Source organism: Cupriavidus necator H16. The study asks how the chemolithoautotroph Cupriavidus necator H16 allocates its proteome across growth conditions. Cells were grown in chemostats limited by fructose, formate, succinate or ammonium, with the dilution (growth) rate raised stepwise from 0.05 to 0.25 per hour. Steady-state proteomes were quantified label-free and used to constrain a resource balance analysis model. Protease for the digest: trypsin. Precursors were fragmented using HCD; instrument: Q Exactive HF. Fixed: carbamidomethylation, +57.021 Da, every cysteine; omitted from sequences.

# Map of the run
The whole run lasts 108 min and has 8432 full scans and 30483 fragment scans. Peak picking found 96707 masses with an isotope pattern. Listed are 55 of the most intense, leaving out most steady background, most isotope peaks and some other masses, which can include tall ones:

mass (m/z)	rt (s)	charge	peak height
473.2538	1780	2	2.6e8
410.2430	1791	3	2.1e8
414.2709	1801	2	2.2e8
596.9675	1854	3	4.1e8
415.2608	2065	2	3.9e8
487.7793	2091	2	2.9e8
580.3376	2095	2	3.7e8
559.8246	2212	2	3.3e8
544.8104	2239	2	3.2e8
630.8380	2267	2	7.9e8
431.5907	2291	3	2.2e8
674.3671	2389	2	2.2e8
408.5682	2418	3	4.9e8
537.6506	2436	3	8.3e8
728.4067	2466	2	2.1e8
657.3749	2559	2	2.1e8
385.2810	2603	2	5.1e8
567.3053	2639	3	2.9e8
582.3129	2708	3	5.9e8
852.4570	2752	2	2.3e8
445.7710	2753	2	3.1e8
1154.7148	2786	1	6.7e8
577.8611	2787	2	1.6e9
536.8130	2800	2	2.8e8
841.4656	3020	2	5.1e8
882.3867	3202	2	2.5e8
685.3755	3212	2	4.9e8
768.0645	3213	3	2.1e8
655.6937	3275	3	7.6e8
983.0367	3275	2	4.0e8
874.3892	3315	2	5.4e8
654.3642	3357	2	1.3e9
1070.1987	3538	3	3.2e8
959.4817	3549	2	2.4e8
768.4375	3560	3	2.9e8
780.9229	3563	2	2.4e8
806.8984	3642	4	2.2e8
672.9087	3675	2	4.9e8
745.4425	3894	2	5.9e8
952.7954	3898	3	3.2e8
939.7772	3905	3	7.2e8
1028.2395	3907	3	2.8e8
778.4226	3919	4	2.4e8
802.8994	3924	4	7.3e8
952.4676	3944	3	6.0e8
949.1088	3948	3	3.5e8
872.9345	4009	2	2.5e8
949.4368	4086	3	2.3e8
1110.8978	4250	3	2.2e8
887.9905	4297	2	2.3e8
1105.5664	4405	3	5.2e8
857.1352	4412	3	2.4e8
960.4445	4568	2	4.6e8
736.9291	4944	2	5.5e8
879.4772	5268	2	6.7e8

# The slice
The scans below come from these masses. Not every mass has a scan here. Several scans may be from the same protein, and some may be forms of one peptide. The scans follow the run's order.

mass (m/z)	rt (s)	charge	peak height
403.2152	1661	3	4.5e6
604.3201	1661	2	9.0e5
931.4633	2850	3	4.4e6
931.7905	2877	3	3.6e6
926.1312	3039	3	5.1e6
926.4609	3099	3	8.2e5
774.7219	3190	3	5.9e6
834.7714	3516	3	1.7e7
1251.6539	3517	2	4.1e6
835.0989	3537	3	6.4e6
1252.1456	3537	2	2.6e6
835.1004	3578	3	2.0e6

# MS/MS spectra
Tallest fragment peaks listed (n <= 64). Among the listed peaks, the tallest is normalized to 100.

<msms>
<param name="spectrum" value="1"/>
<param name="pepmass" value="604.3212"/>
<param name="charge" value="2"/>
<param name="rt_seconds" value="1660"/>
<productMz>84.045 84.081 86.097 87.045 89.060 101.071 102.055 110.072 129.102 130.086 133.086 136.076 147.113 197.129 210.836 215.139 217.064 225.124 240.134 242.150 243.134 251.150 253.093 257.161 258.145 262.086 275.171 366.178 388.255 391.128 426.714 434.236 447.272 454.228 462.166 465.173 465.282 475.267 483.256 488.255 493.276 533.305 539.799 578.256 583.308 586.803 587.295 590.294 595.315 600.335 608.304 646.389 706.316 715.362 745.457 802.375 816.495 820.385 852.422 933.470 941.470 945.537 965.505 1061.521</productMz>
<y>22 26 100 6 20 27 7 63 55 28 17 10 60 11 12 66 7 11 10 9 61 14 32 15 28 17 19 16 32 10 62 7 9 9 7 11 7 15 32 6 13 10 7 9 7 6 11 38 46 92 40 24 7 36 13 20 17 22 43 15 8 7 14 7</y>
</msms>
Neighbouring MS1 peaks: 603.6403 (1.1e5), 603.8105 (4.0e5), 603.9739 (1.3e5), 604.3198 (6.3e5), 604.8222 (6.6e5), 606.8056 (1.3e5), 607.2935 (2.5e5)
Assigned peaks:
84.045 → immonium E-H2O
84.081 → immonium K-NH3
86.097 → immonium L/I
101.071 → immonium Q
102.055 → a1
110.072 → immonium H
129.102 → y1-H2O
130.086 → y1-NH3
147.113 → y1
215.139 → a2
225.124 → b2-H2O
242.150 → int. LQ
243.134 → b2
251.150 → int. LH
253.093 → int. HD
257.161 → y2-H2O
258.145 → y2-NH3
275.171 → y2
366.178 → int. LHD
388.255 → y3
426.714 → y7(2+)
454.228 → int. PDLQ
465.173 → int. HDPD
465.282 → a4
475.267 → b4-H2O
483.256 → y8(2+)
493.276 → b4
539.799 → y9(2+)
583.308 → y5-NH3
590.294 → b5-H2O
595.315 → precursor-H2O(2+)
600.335 → y5
608.304 → b5
715.362 → y6
802.375 → b7-H2O
820.385 → b7
852.422 → y7
933.470 → b8
965.505 → y8
1061.521 → b9
Candidates, best first:
- ELLHDPDLQK, probability 0.99
Source protein: NAD-reducing hydrogenase HoxS subunit beta (hoxH, P22320)

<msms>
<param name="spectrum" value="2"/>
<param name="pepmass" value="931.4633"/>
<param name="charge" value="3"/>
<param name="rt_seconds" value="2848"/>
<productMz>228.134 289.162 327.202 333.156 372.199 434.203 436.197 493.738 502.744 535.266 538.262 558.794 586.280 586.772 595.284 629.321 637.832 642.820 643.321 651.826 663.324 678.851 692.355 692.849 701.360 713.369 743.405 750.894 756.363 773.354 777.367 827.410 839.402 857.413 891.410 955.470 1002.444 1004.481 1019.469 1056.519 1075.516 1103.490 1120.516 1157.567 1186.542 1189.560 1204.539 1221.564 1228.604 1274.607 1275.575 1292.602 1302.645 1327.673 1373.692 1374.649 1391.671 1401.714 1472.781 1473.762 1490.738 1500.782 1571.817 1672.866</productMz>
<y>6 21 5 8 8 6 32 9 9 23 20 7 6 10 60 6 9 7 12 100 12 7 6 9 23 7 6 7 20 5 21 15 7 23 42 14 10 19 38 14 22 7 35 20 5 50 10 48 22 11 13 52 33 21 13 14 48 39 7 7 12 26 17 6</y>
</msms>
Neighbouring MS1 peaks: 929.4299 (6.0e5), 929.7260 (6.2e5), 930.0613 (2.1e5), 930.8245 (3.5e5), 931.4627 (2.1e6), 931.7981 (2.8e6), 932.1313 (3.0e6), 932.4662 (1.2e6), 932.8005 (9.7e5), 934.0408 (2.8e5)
Assigned peaks:
228.134 → int. NI
289.162 → y2
327.202 → int. NLV
333.156 → int. FAN
372.199 → y3-CH4SO
434.203 → int. TFAN
436.197 → y3
493.738 → b9-H2O(2+)
502.744 → b9(2+)
535.266 → y4
538.262 → b10(2+)
586.280 → b11-H2O(2+)
586.772 → b11-NH3(2+)
595.284 → b11(2+)
642.820 → b12-H2O(2+)
651.826 → b12(2+)
663.324 → y5
692.355 → b13-H2O(2+)
692.849 → b13-NH3(2+)
701.360 → b13(2+)
713.369 → y6-CH4SO
750.894 → b14(2+)
756.363 → b7
777.367 → y6
827.410 → y7-CH4SO
839.402 → b8-H2O
857.413 → b8
891.410 → y7
955.470 → y8-CH4SO
1002.444 → y8-NH3
1004.481 → b9
1019.469 → y8
1056.519 → b20-H2O(2+)
1075.516 → b10
1103.490 → y9-NH3
1120.516 → y9
1157.567 → y10-CH4SO
1189.560 → b11
1204.539 → y10-NH3
1221.564 → y10
1228.604 → y11-CH4SO
1275.575 → y11-NH3
1292.602 → y11
1302.645 → b12
1327.673 → y12-CH4SO
1374.649 → y12-NH3
1391.671 → y12
1401.714 → b13
1472.781 → a14
1490.738 → y13
1500.782 → b14
1571.817 → b15
1672.866 → b16
Candidates, best first:
- ADERGNITFANLVVATTQNNQVM(+15.99)NR, probability 0.99
Source protein: NAD-reducing hydrogenase HoxS subunit beta (hoxH, P22320)

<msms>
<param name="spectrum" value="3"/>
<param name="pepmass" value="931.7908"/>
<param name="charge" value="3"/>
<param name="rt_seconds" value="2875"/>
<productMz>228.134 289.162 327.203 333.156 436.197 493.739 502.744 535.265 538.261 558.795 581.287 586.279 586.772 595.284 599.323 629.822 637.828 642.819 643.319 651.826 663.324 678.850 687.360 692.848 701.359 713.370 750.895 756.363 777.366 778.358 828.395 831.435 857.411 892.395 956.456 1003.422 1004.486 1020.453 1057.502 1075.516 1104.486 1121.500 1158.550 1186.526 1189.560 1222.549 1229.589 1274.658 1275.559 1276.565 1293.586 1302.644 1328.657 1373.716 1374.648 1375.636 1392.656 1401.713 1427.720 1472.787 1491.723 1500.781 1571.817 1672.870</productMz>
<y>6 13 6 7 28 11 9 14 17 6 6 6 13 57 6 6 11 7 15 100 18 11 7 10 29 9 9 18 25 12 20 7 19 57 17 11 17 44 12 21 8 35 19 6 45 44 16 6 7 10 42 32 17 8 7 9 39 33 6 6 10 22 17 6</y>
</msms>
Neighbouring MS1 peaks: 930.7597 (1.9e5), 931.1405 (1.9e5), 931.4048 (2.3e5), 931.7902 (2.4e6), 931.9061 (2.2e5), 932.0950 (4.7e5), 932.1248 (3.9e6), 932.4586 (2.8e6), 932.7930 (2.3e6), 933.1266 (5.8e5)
Against scan 2, this peptide measures about 0.98 Da heavier. Recurring here: that scan's b14(2+), b15, b16, y2, y3, y4, y5 and y6. Moved by the same mass: that scan's y7 to 892.395, y8 to 1020.453, y9 to 1121.500, y10 to 1222.549, y11 to 1293.586.
Assigned peaks:
228.134 → int. NI
289.162 → y2
327.203 → int. NLV
333.156 → int. FAN
436.197 → y3
493.739 → b9-H2O(2+)
502.744 → b9(2+)
535.265 → y4
538.261 → b10(2+)
586.279 → b11-H2O(2+)
586.772 → b11-NH3(2+)
595.284 → b11(2+)
599.323 → y5-CH4SO
642.819 → b12-H2O(2+)
643.319 → b12-NH3(2+)
651.826 → b12(2+)
663.324 → y5
692.848 → b13-NH3(2+)
701.359 → b13(2+)
713.370 → y6-CH4SO
750.895 → b14(2+)
756.363 → b7
777.366 → y6
828.395 → y7-CH4SO
857.411 → b8
892.395 → y7
956.456 → y8-CH4SO
1003.422 → y8-NH3
1004.486 → b9
1020.453 → y8
1057.502 → b10-H2O
1075.516 → b10
1121.500 → y9
1158.550 → y10-CH4SO
1189.560 → b11
1222.549 → y10
1229.589 → y11-CH4SO
1276.565 → y11-NH3
1293.586 → y11
1302.644 → b12
1328.657 → y12-CH4SO
1373.716 → a13
1374.648 → y12-H2O
1375.636 → y12-NH3
1392.656 → y12
1401.713 → b13
1427.720 → y13-CH4SO
1472.787 → a14
1491.723 → y13
1500.781 → b14
1571.817 → b15
1672.870 → b16
Candidates, best first:
- ADERGNITFANLVVATTQN(+0.98)NQVM(+15.99)NR, probability 0.75
- ADERGNITFANLVVATTQNN(+0.98)QVM(+15.99)NR, probability 0.25
Source protein: NAD-reducing hydrogenase HoxS subunit beta (hoxH, P22320)

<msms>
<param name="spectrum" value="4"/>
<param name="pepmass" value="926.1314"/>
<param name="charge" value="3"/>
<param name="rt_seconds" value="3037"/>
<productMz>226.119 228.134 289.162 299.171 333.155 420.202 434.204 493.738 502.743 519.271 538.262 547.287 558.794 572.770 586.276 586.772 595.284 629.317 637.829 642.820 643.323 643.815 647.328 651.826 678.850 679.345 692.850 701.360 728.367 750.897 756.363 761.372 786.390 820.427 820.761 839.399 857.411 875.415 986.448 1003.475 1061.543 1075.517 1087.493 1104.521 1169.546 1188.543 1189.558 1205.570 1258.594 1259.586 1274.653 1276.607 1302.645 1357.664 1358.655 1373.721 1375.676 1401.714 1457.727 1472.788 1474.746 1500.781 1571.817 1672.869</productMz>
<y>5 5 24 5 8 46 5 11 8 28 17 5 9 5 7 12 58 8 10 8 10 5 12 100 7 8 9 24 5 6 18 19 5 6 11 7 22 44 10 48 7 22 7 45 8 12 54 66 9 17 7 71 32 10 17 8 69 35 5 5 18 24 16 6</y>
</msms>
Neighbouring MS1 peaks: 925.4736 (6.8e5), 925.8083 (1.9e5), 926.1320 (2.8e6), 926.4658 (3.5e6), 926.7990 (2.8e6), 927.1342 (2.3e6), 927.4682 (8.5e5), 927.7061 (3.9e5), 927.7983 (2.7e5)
Compared with scan 2, this peptide measures about 16.00 Da lighter. Shared peaks include scan 2's b12(2+), b13, b13(2+), b14, b14(2+), b15, b16 and y2. Shifted by that mass: scan 2's y3 to 420.202, y4 to 519.271, y5 to 647.328, y6 to 761.372, y7 to 875.415.
Assigned peaks:
228.134 → int. NI
289.162 → y2
299.171 → int. ANL
333.155 → int. FAN
420.202 → y3
434.204 → int. TFAN
493.738 → b9-H2O(2+)
502.743 → b9(2+)
519.271 → y4
538.262 → b10(2+)
586.276 → b11-H2O(2+)
586.772 → b11-NH3(2+)
595.284 → b11(2+)
642.820 → b12-H2O(2+)
643.323 → b12-H2O(2+) isotope
647.328 → y5
651.826 → b12(2+)
692.850 → b13-NH3(2+)
701.360 → b13(2+)
728.367 → a7
750.897 → b14(2+)
756.363 → b7
761.372 → y6
839.399 → b8-H2O
857.411 → b8
875.415 → y7
986.448 → y8-NH3
1003.475 → y8
1075.517 → b10
1087.493 → y9-NH3
1104.521 → y9
1188.543 → y10-NH3
1189.558 → b11
1205.570 → y10
1258.594 → y11-H2O
1259.586 → y11-NH3
1274.653 → a12
1276.607 → y11
1302.645 → b12
1357.664 → y12-H2O
1358.655 → y12-NH3
1373.721 → a13
1375.676 → y12
1401.714 → b13
1457.727 → y13-NH3
1472.788 → a14
1474.746 → y13
1500.781 → b14
1571.817 → b15
1672.869 → b16
Candidates, best first:
- ADERGNITFANLVVATTQNNQVMNR, probability 0.99
Source protein: NAD-reducing hydrogenase HoxS subunit beta (hoxH, P22320)

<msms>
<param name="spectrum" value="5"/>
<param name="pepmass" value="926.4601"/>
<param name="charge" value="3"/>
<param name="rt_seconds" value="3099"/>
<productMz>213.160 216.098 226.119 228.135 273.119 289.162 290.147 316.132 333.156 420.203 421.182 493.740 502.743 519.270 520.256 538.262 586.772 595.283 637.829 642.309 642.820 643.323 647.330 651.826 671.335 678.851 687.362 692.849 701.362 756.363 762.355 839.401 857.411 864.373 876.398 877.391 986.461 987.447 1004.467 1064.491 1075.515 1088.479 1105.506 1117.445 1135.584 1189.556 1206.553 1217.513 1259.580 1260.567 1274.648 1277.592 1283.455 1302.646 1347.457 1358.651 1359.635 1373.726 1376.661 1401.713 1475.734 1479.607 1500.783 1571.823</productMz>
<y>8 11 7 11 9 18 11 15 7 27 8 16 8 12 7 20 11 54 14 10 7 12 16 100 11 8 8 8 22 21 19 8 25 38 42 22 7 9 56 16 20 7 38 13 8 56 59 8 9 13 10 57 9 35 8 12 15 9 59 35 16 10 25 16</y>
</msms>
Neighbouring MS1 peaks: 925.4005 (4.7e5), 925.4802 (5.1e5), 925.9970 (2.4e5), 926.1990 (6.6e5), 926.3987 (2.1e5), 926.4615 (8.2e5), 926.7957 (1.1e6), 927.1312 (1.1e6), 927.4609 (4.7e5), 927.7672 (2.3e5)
Against scan 4, this peptide measures about 0.99 Da heavier. Recurring here: that scan's b13, b13(2+), b14, b15, y2, y3, y4 and y5. Shifted by that mass: scan 4's y6 to 762.355, y7 to 876.398, y9 to 1105.506, y10 to 1206.553, y11 to 1277.592.
Assigned peaks:
213.160 → int. LV
228.135 → int. NI
289.162 → y2
333.156 → int. FAN
420.203 → y3
493.740 → b9-H2O(2+)
502.743 → b9(2+)
519.270 → y4
538.262 → b10(2+)
586.772 → b11-NH3(2+)
595.283 → b11(2+)
642.820 → b12-H2O(2+)
647.330 → y5
651.826 → b12(2+)
692.849 → b13-NH3(2+)
701.362 → b13(2+)
756.363 → b7
762.355 → y6
839.401 → b8-H2O
857.411 → b8
876.398 → y7
986.461 → b9-H2O
987.447 → b9-NH3
1075.515 → b10
1088.479 → y9-NH3
1105.506 → y9
1189.556 → b11
1206.553 → y10
1259.580 → y11-H2O
1260.567 → y11-NH3
1274.648 → a12
1277.592 → y11
1302.646 → b12
1358.651 → y12-H2O
1359.635 → y12-NH3
1373.726 → a13
1376.661 → y12
1401.713 → b13
1475.734 → y13
1500.783 → b14
1571.823 → b15
Candidates, best first:
- ADERGNITFANLVVATTQNN(+0.98)QVMNR, probability 0.98
Source protein: NAD-reducing hydrogenase HoxS subunit beta (hoxH, P22320)

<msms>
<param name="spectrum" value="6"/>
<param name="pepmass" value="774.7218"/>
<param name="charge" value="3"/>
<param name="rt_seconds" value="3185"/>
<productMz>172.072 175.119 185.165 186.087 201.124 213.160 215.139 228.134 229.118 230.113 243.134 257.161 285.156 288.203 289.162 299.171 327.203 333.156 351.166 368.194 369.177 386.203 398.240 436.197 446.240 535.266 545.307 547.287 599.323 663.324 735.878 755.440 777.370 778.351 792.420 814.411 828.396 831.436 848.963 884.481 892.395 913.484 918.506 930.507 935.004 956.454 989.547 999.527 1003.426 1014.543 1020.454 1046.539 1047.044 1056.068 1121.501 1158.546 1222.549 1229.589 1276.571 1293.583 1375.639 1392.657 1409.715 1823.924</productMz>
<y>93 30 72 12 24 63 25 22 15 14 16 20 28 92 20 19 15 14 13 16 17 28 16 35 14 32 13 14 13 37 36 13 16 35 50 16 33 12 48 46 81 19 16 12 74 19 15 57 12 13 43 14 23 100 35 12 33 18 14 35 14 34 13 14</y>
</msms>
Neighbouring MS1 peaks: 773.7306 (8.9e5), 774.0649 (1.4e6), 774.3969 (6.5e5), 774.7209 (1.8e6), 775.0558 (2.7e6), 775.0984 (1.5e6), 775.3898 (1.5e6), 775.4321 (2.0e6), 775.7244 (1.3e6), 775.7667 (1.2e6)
Against scan 2, this peptide measures about 470.22 Da lighter. The peaks in common include that scan's y2, y3, y4 and y5.
Assigned peaks:
172.072 → b2
175.119 → y1
185.165 → int. LV-CO
186.087 → int. AN
213.160 → int. LV
215.139 → int. IT
228.134 → int. NI
230.113 → int. TQ
257.161 → a3
285.156 → b3
289.162 → y2
299.171 → int. ANL
327.203 → int. NLV
333.156 → int. FAN
368.194 → b4-H2O
369.177 → b4-NH3
386.203 → b4
398.240 → int. ANLV
436.197 → y3
446.240 → int. FANL
535.266 → y4
599.323 → y5-CH4SO
663.324 → y5
778.351 → y6
814.411 → b8-NH3
828.396 → y7-CH4SO
831.436 → b8
892.395 → y7
913.484 → b9-NH3
930.507 → b9
956.454 → y8-CH4SO
1003.426 → y8-NH3
1020.454 → y8
1121.501 → y9
1158.546 → y10-CH4SO
1222.549 → y10
1229.589 → y11-CH4SO
1276.571 → y11-NH3
1293.583 → y11
1375.639 → y12-NH3
1392.657 → y12
Candidates, best first:
- GNITFANLVVATTQNN(+0.98)QVM(+15.99)NR, probability 0.75
- GNITFANLVVATTQN(+0.98)NQVM(+15.99)NR, probability 0.25
Source protein: NAD-reducing hydrogenase HoxS subunit beta (hoxH, P22320)

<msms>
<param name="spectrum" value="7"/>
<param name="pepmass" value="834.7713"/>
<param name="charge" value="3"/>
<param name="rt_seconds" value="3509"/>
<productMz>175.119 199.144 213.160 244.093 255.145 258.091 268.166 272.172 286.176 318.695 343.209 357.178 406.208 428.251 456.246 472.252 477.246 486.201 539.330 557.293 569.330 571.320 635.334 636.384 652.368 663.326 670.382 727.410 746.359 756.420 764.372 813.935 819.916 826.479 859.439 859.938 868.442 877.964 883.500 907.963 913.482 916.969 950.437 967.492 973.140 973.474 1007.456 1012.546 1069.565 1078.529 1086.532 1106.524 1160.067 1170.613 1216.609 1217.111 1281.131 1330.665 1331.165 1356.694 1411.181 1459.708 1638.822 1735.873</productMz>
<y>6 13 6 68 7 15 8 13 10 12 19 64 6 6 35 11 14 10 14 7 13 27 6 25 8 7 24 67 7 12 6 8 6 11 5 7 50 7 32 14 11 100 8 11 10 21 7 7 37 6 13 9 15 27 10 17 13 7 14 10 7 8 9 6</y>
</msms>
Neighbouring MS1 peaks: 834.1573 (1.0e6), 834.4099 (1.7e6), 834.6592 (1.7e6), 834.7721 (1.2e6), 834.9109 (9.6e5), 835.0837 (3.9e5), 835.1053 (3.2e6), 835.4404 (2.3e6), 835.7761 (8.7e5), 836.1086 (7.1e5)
Assigned peaks:
175.119 → y1
199.144 → int. VV
213.160 → int. LV
244.093 → b2
255.145 → y2-NH3
272.172 → y2
343.209 → y3
357.178 → b3
406.208 → int. PPPN
428.251 → a4
456.246 → b4
472.252 → y4
477.246 → int. PPPNA
569.330 → b5
571.320 → y5
652.368 → b6-H2O
663.326 → int. PPPNAW
670.382 → b6
727.410 → y7
819.916 → y16(2+)
826.479 → y8
859.439 → y17-H2O(2+)
859.938 → y17-H2O(2+) isotope
868.442 → y17(2+)
883.500 → y9
907.963 → y18-H2O(2+)
916.969 → y18(2+)
967.492 → y19(2+)
1012.546 → y10
1069.565 → y11
1170.613 → y12
1356.694 → y13
1638.822 → y16
1735.873 → y17
Candidates, best first:
- DQLVLTPPPNAWTGEGVGVVEAPR, probability 0.99
Source protein: NAD-reducing hydrogenase HoxS subunit beta (hoxH, P22320)

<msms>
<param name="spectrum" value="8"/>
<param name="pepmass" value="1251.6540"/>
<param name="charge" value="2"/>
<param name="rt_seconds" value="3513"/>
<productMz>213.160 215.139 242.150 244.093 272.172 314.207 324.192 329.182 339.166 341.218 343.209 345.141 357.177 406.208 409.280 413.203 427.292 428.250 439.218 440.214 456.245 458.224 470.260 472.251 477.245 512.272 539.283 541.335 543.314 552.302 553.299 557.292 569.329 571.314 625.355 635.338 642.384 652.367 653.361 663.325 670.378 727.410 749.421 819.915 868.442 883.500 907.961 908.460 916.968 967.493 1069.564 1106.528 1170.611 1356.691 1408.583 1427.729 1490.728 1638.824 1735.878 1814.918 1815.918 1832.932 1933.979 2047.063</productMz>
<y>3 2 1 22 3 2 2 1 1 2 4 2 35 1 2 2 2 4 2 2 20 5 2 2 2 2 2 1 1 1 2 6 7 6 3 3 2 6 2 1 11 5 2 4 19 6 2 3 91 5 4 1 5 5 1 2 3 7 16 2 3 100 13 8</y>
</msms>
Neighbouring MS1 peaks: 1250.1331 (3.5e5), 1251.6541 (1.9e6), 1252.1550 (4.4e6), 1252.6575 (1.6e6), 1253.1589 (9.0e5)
Same neutral mass as scan 7, at another charge and at about the same time. Recurring here: that scan's y12, y13, y16, y16(2+), y17, y17(2+), y18(2+) and y19(2+).
Assigned peaks:
213.160 → int. LV
215.139 → int. LT
242.150 → int. QL
244.093 → b2
272.172 → y2
314.207 → int. VLT
329.182 → a3
339.166 → b3-H2O
341.218 → int. QLV
343.209 → y3
345.141 → int. TGEG
357.177 → b3
406.208 → int. PPPN
427.292 → int. LVLT
428.250 → a4
439.218 → b4-NH3
456.245 → b4
472.251 → y4
477.245 → int. PPPNA
541.335 → a5
552.302 → b5-NH3
569.329 → b5
571.314 → y5
642.384 → a6
652.367 → b6-H2O
663.325 → int. PPPNAW
670.378 → b6
727.410 → y7
749.421 → b7-H2O
819.915 → y16(2+)
868.442 → y17(2+)
883.500 → y9
907.961 → y18-H2O(2+)
908.460 → y18-NH3(2+)
916.968 → y18(2+)
967.493 → y19(2+)
1069.564 → y11
1170.611 → y12
1356.691 → y13
1427.729 → y14
1638.824 → y16
1735.878 → y17
1814.918 → b18-H2O
1815.918 → b18-H2O isotope
1832.932 → b18
1933.979 → y19
2047.063 → y20
Candidates, best first:
- DQLVLTPPPNAWTGEGVGVVEAPR, probability 0.99
Source protein: NAD-reducing hydrogenase HoxS subunit beta (hoxH, P22320)

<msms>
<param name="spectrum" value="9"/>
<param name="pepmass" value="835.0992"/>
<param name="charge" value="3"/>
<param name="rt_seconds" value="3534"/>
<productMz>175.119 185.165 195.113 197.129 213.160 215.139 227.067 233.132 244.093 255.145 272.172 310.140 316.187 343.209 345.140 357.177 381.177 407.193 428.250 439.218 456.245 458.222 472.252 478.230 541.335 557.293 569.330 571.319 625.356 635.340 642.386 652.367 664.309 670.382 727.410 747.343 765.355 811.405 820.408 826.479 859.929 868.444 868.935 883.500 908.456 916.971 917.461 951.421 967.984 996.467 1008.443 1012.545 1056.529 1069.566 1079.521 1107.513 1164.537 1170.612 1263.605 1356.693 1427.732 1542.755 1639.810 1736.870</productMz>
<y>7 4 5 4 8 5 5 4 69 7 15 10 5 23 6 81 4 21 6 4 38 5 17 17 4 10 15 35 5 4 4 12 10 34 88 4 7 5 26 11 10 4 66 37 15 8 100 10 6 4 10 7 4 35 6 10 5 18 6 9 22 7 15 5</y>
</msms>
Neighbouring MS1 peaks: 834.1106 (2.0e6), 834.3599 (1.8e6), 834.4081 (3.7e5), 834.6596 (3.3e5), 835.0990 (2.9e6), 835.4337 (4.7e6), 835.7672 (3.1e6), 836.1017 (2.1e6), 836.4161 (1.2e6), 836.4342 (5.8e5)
Compared with scan 8, the neutral mass is about 0.98 Da heavier. Recurring here: scan 8's y4, y5, y7, y9, y11, y12, y13 and y14. Shifted by that mass, divided by the ion's charge: that scan's y16 to 1639.810, y16(2+) to 820.408, y17 to 1736.870, y17(2+) to 868.935, y18(2+) to 917.461.
Assigned peaks:
175.119 → y1
185.165 → int. LV-CO
195.113 → int. PP
197.129 → int. LT-H2O
213.160 → int. LV
215.139 → int. LT
227.067 → b2-NH3
244.093 → b2
255.145 → y2-NH3
272.172 → y2
310.140 → int. PPN(+0.98)
343.209 → y3
345.140 → int. TGEG
357.177 → b3
381.177 → int. PPN(+0.98)A
407.193 → int. PPPN(+0.98)
428.250 → a4
439.218 → b4-NH3
456.245 → b4
472.252 → y4
478.230 → int. PPPN(+0.98)A
541.335 → a5
569.330 → b5
571.319 → y5
642.386 → a6
652.367 → b6-H2O
664.309 → int. PPPN(+0.98)AW
670.382 → b6
727.410 → y7
811.405 → y16-H2O(2+)
820.408 → y16(2+)
826.479 → y8
859.929 → y17-H2O(2+)
868.935 → y17(2+)
883.500 → y9
908.456 → y18-H2O(2+)
917.461 → y18(2+)
967.984 → y19(2+)
1012.545 → y10
1069.566 → y11
1170.612 → y12
1356.693 → y13
1427.732 → y14
1542.755 → y15
1639.810 → y16
1736.870 → y17
Candidates, best first:
- DQLVLTPPPN(+0.98)AWTGEGVGVVEAPR, probability 0.98
Source protein: NAD-reducing hydrogenase HoxS subunit beta (hoxH, P22320)

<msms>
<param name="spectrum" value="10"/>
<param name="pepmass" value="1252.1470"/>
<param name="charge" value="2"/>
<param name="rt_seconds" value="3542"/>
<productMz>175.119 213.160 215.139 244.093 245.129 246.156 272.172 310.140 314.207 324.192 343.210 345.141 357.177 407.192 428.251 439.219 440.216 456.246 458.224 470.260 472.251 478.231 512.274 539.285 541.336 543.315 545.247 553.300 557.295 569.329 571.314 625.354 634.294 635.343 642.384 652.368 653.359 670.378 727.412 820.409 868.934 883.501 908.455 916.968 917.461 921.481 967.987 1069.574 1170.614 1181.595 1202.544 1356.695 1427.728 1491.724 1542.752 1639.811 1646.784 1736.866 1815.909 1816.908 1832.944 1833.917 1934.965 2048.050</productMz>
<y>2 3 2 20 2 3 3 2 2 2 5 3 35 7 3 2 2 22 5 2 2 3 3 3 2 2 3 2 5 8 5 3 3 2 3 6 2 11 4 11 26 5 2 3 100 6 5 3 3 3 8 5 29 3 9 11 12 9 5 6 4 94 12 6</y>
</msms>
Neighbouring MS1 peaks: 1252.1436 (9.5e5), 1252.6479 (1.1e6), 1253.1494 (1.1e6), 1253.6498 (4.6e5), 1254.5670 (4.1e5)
Same neutral mass as scan 9, at another charge and at about the same time. Shared peaks include that scan's y14, y15, y16, y16(2+), y17, y17(2+), y18(2+) and y19(2+).
Assigned peaks:
175.119 → y1
213.160 → int. LV
215.139 → int. LT
244.093 → b2
272.172 → y2
310.140 → int. PPN(+0.98)
314.207 → int. VLT
343.210 → y3
345.141 → int. TGEG
357.177 → b3
407.192 → int. PPPN(+0.98)
428.251 → a4
439.219 → b4-NH3
456.246 → b4
472.251 → y4
478.231 → int. PPPN(+0.98)A
541.336 → a5
569.329 → b5
642.384 → a6
652.368 → b6-H2O
670.378 → b6
727.412 → y7
820.409 → y16(2+)
868.934 → y17(2+)
883.501 → y9
908.455 → y18-H2O(2+)
917.461 → y18(2+)
967.987 → y19(2+)
1069.574 → y11
1170.614 → y12
1356.695 → y13
1427.728 → y14
1542.752 → y15
1639.811 → y16
1736.866 → y17
1815.909 → b18-H2O
1816.908 → b18-H2O isotope
1833.917 → b18
1934.965 → y19
2048.050 → y20
Candidates, best first:
- DQLVLTPPPN(+0.98)AWTGEGVGVVEAPR, probability 0.99
Source protein: NAD-reducing hydrogenase HoxS subunit beta (hoxH, P22320)

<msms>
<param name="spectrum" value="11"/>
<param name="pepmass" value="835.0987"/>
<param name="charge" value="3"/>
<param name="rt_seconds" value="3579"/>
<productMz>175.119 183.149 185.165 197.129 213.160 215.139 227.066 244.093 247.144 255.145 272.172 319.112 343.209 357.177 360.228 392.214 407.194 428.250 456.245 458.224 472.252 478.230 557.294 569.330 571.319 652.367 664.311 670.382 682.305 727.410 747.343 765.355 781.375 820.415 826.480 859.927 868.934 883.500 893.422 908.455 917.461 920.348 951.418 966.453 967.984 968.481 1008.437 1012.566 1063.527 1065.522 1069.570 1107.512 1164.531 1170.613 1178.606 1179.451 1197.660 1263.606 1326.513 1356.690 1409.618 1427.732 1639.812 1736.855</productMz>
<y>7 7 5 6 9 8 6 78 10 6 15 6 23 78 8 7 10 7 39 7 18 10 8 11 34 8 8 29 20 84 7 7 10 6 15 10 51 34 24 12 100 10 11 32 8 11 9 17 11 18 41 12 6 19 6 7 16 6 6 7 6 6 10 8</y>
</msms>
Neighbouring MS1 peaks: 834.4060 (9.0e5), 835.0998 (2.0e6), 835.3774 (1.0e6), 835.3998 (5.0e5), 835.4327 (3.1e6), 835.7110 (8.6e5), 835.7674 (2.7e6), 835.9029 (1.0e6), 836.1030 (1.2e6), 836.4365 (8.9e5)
The same precursor as scan 9. Recurring here: scan 9's y13, y14, y16, y16(2+), y17, y17(2+), y18(2+) and y19(2+).
Assigned peaks:
175.119 → y1
185.165 → int. LV-CO
197.129 → int. LT-H2O
213.160 → int. LV
215.139 → int. LT
227.066 → b2-NH3
244.093 → b2
255.145 → y2-NH3
272.172 → y2
343.209 → y3
357.177 → b3
407.194 → int. PPPN(+0.98)
428.250 → a4
456.245 → b4
472.252 → y4
478.230 → int. PPPN(+0.98)A
569.330 → b5
571.319 → y5
652.367 → b6-H2O
664.311 → int. PPPN(+0.98)AW
670.382 → b6
727.410 → y7
820.415 → y16(2+)
826.480 → y8
859.927 → y17-H2O(2+)
868.934 → y17(2+)
883.500 → y9
908.455 → y18-H2O(2+)
917.461 → y18(2+)
967.984 → y19(2+)
968.481 → y19(2+) isotope
1069.570 → y11
1170.613 → y12
1356.690 → y13
1427.732 → y14
1639.812 → y16
1736.855 → y17
Candidates, best first:
- DQLVLTPPPN(+0.98)AWTGEGVGVVEAPR, probability 0.95
Source protein: NAD-reducing hydrogenase HoxS subunit beta (hoxH, P22320)

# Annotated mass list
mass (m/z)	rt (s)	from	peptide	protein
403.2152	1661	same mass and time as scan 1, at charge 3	ELLHDPDLQK	hoxH
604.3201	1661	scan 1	ELLHDPDLQK	hoxH
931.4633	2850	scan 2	ADERGNITFANLVVATTQNNQVM(+15.99)NR	hoxH
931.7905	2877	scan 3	ADERGNITFANLVVATTQN(+0.98)NQVM(+15.99)NR (site uncertain)	hoxH
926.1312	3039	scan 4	ADERGNITFANLVVATTQNNQVMNR	hoxH
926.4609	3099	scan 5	ADERGNITFANLVVATTQNN(+0.98)QVMNR	hoxH
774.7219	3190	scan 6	GNITFANLVVATTQNN(+0.98)QVM(+15.99)NR (site uncertain)	hoxH
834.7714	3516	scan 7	DQLVLTPPPNAWTGEGVGVVEAPR	hoxH
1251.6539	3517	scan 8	DQLVLTPPPNAWTGEGVGVVEAPR	hoxH
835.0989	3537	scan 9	DQLVLTPPPN(+0.98)AWTGEGVGVVEAPR	hoxH
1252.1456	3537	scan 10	DQLVLTPPPN(+0.98)AWTGEGVGVVEAPR	hoxH
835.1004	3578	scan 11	DQLVLTPPPN(+0.98)AWTGEGVGVVEAPR	hoxH

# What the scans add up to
- Scans 1, 2, 3, 4, 5, 6, 7, 8, 9, 10 and 11: 4 peptides of NAD-reducing hydrogenase HoxS subunit beta (hoxH, P22320). These scans cover residues 358-391 and 400-424 of its 488 residues.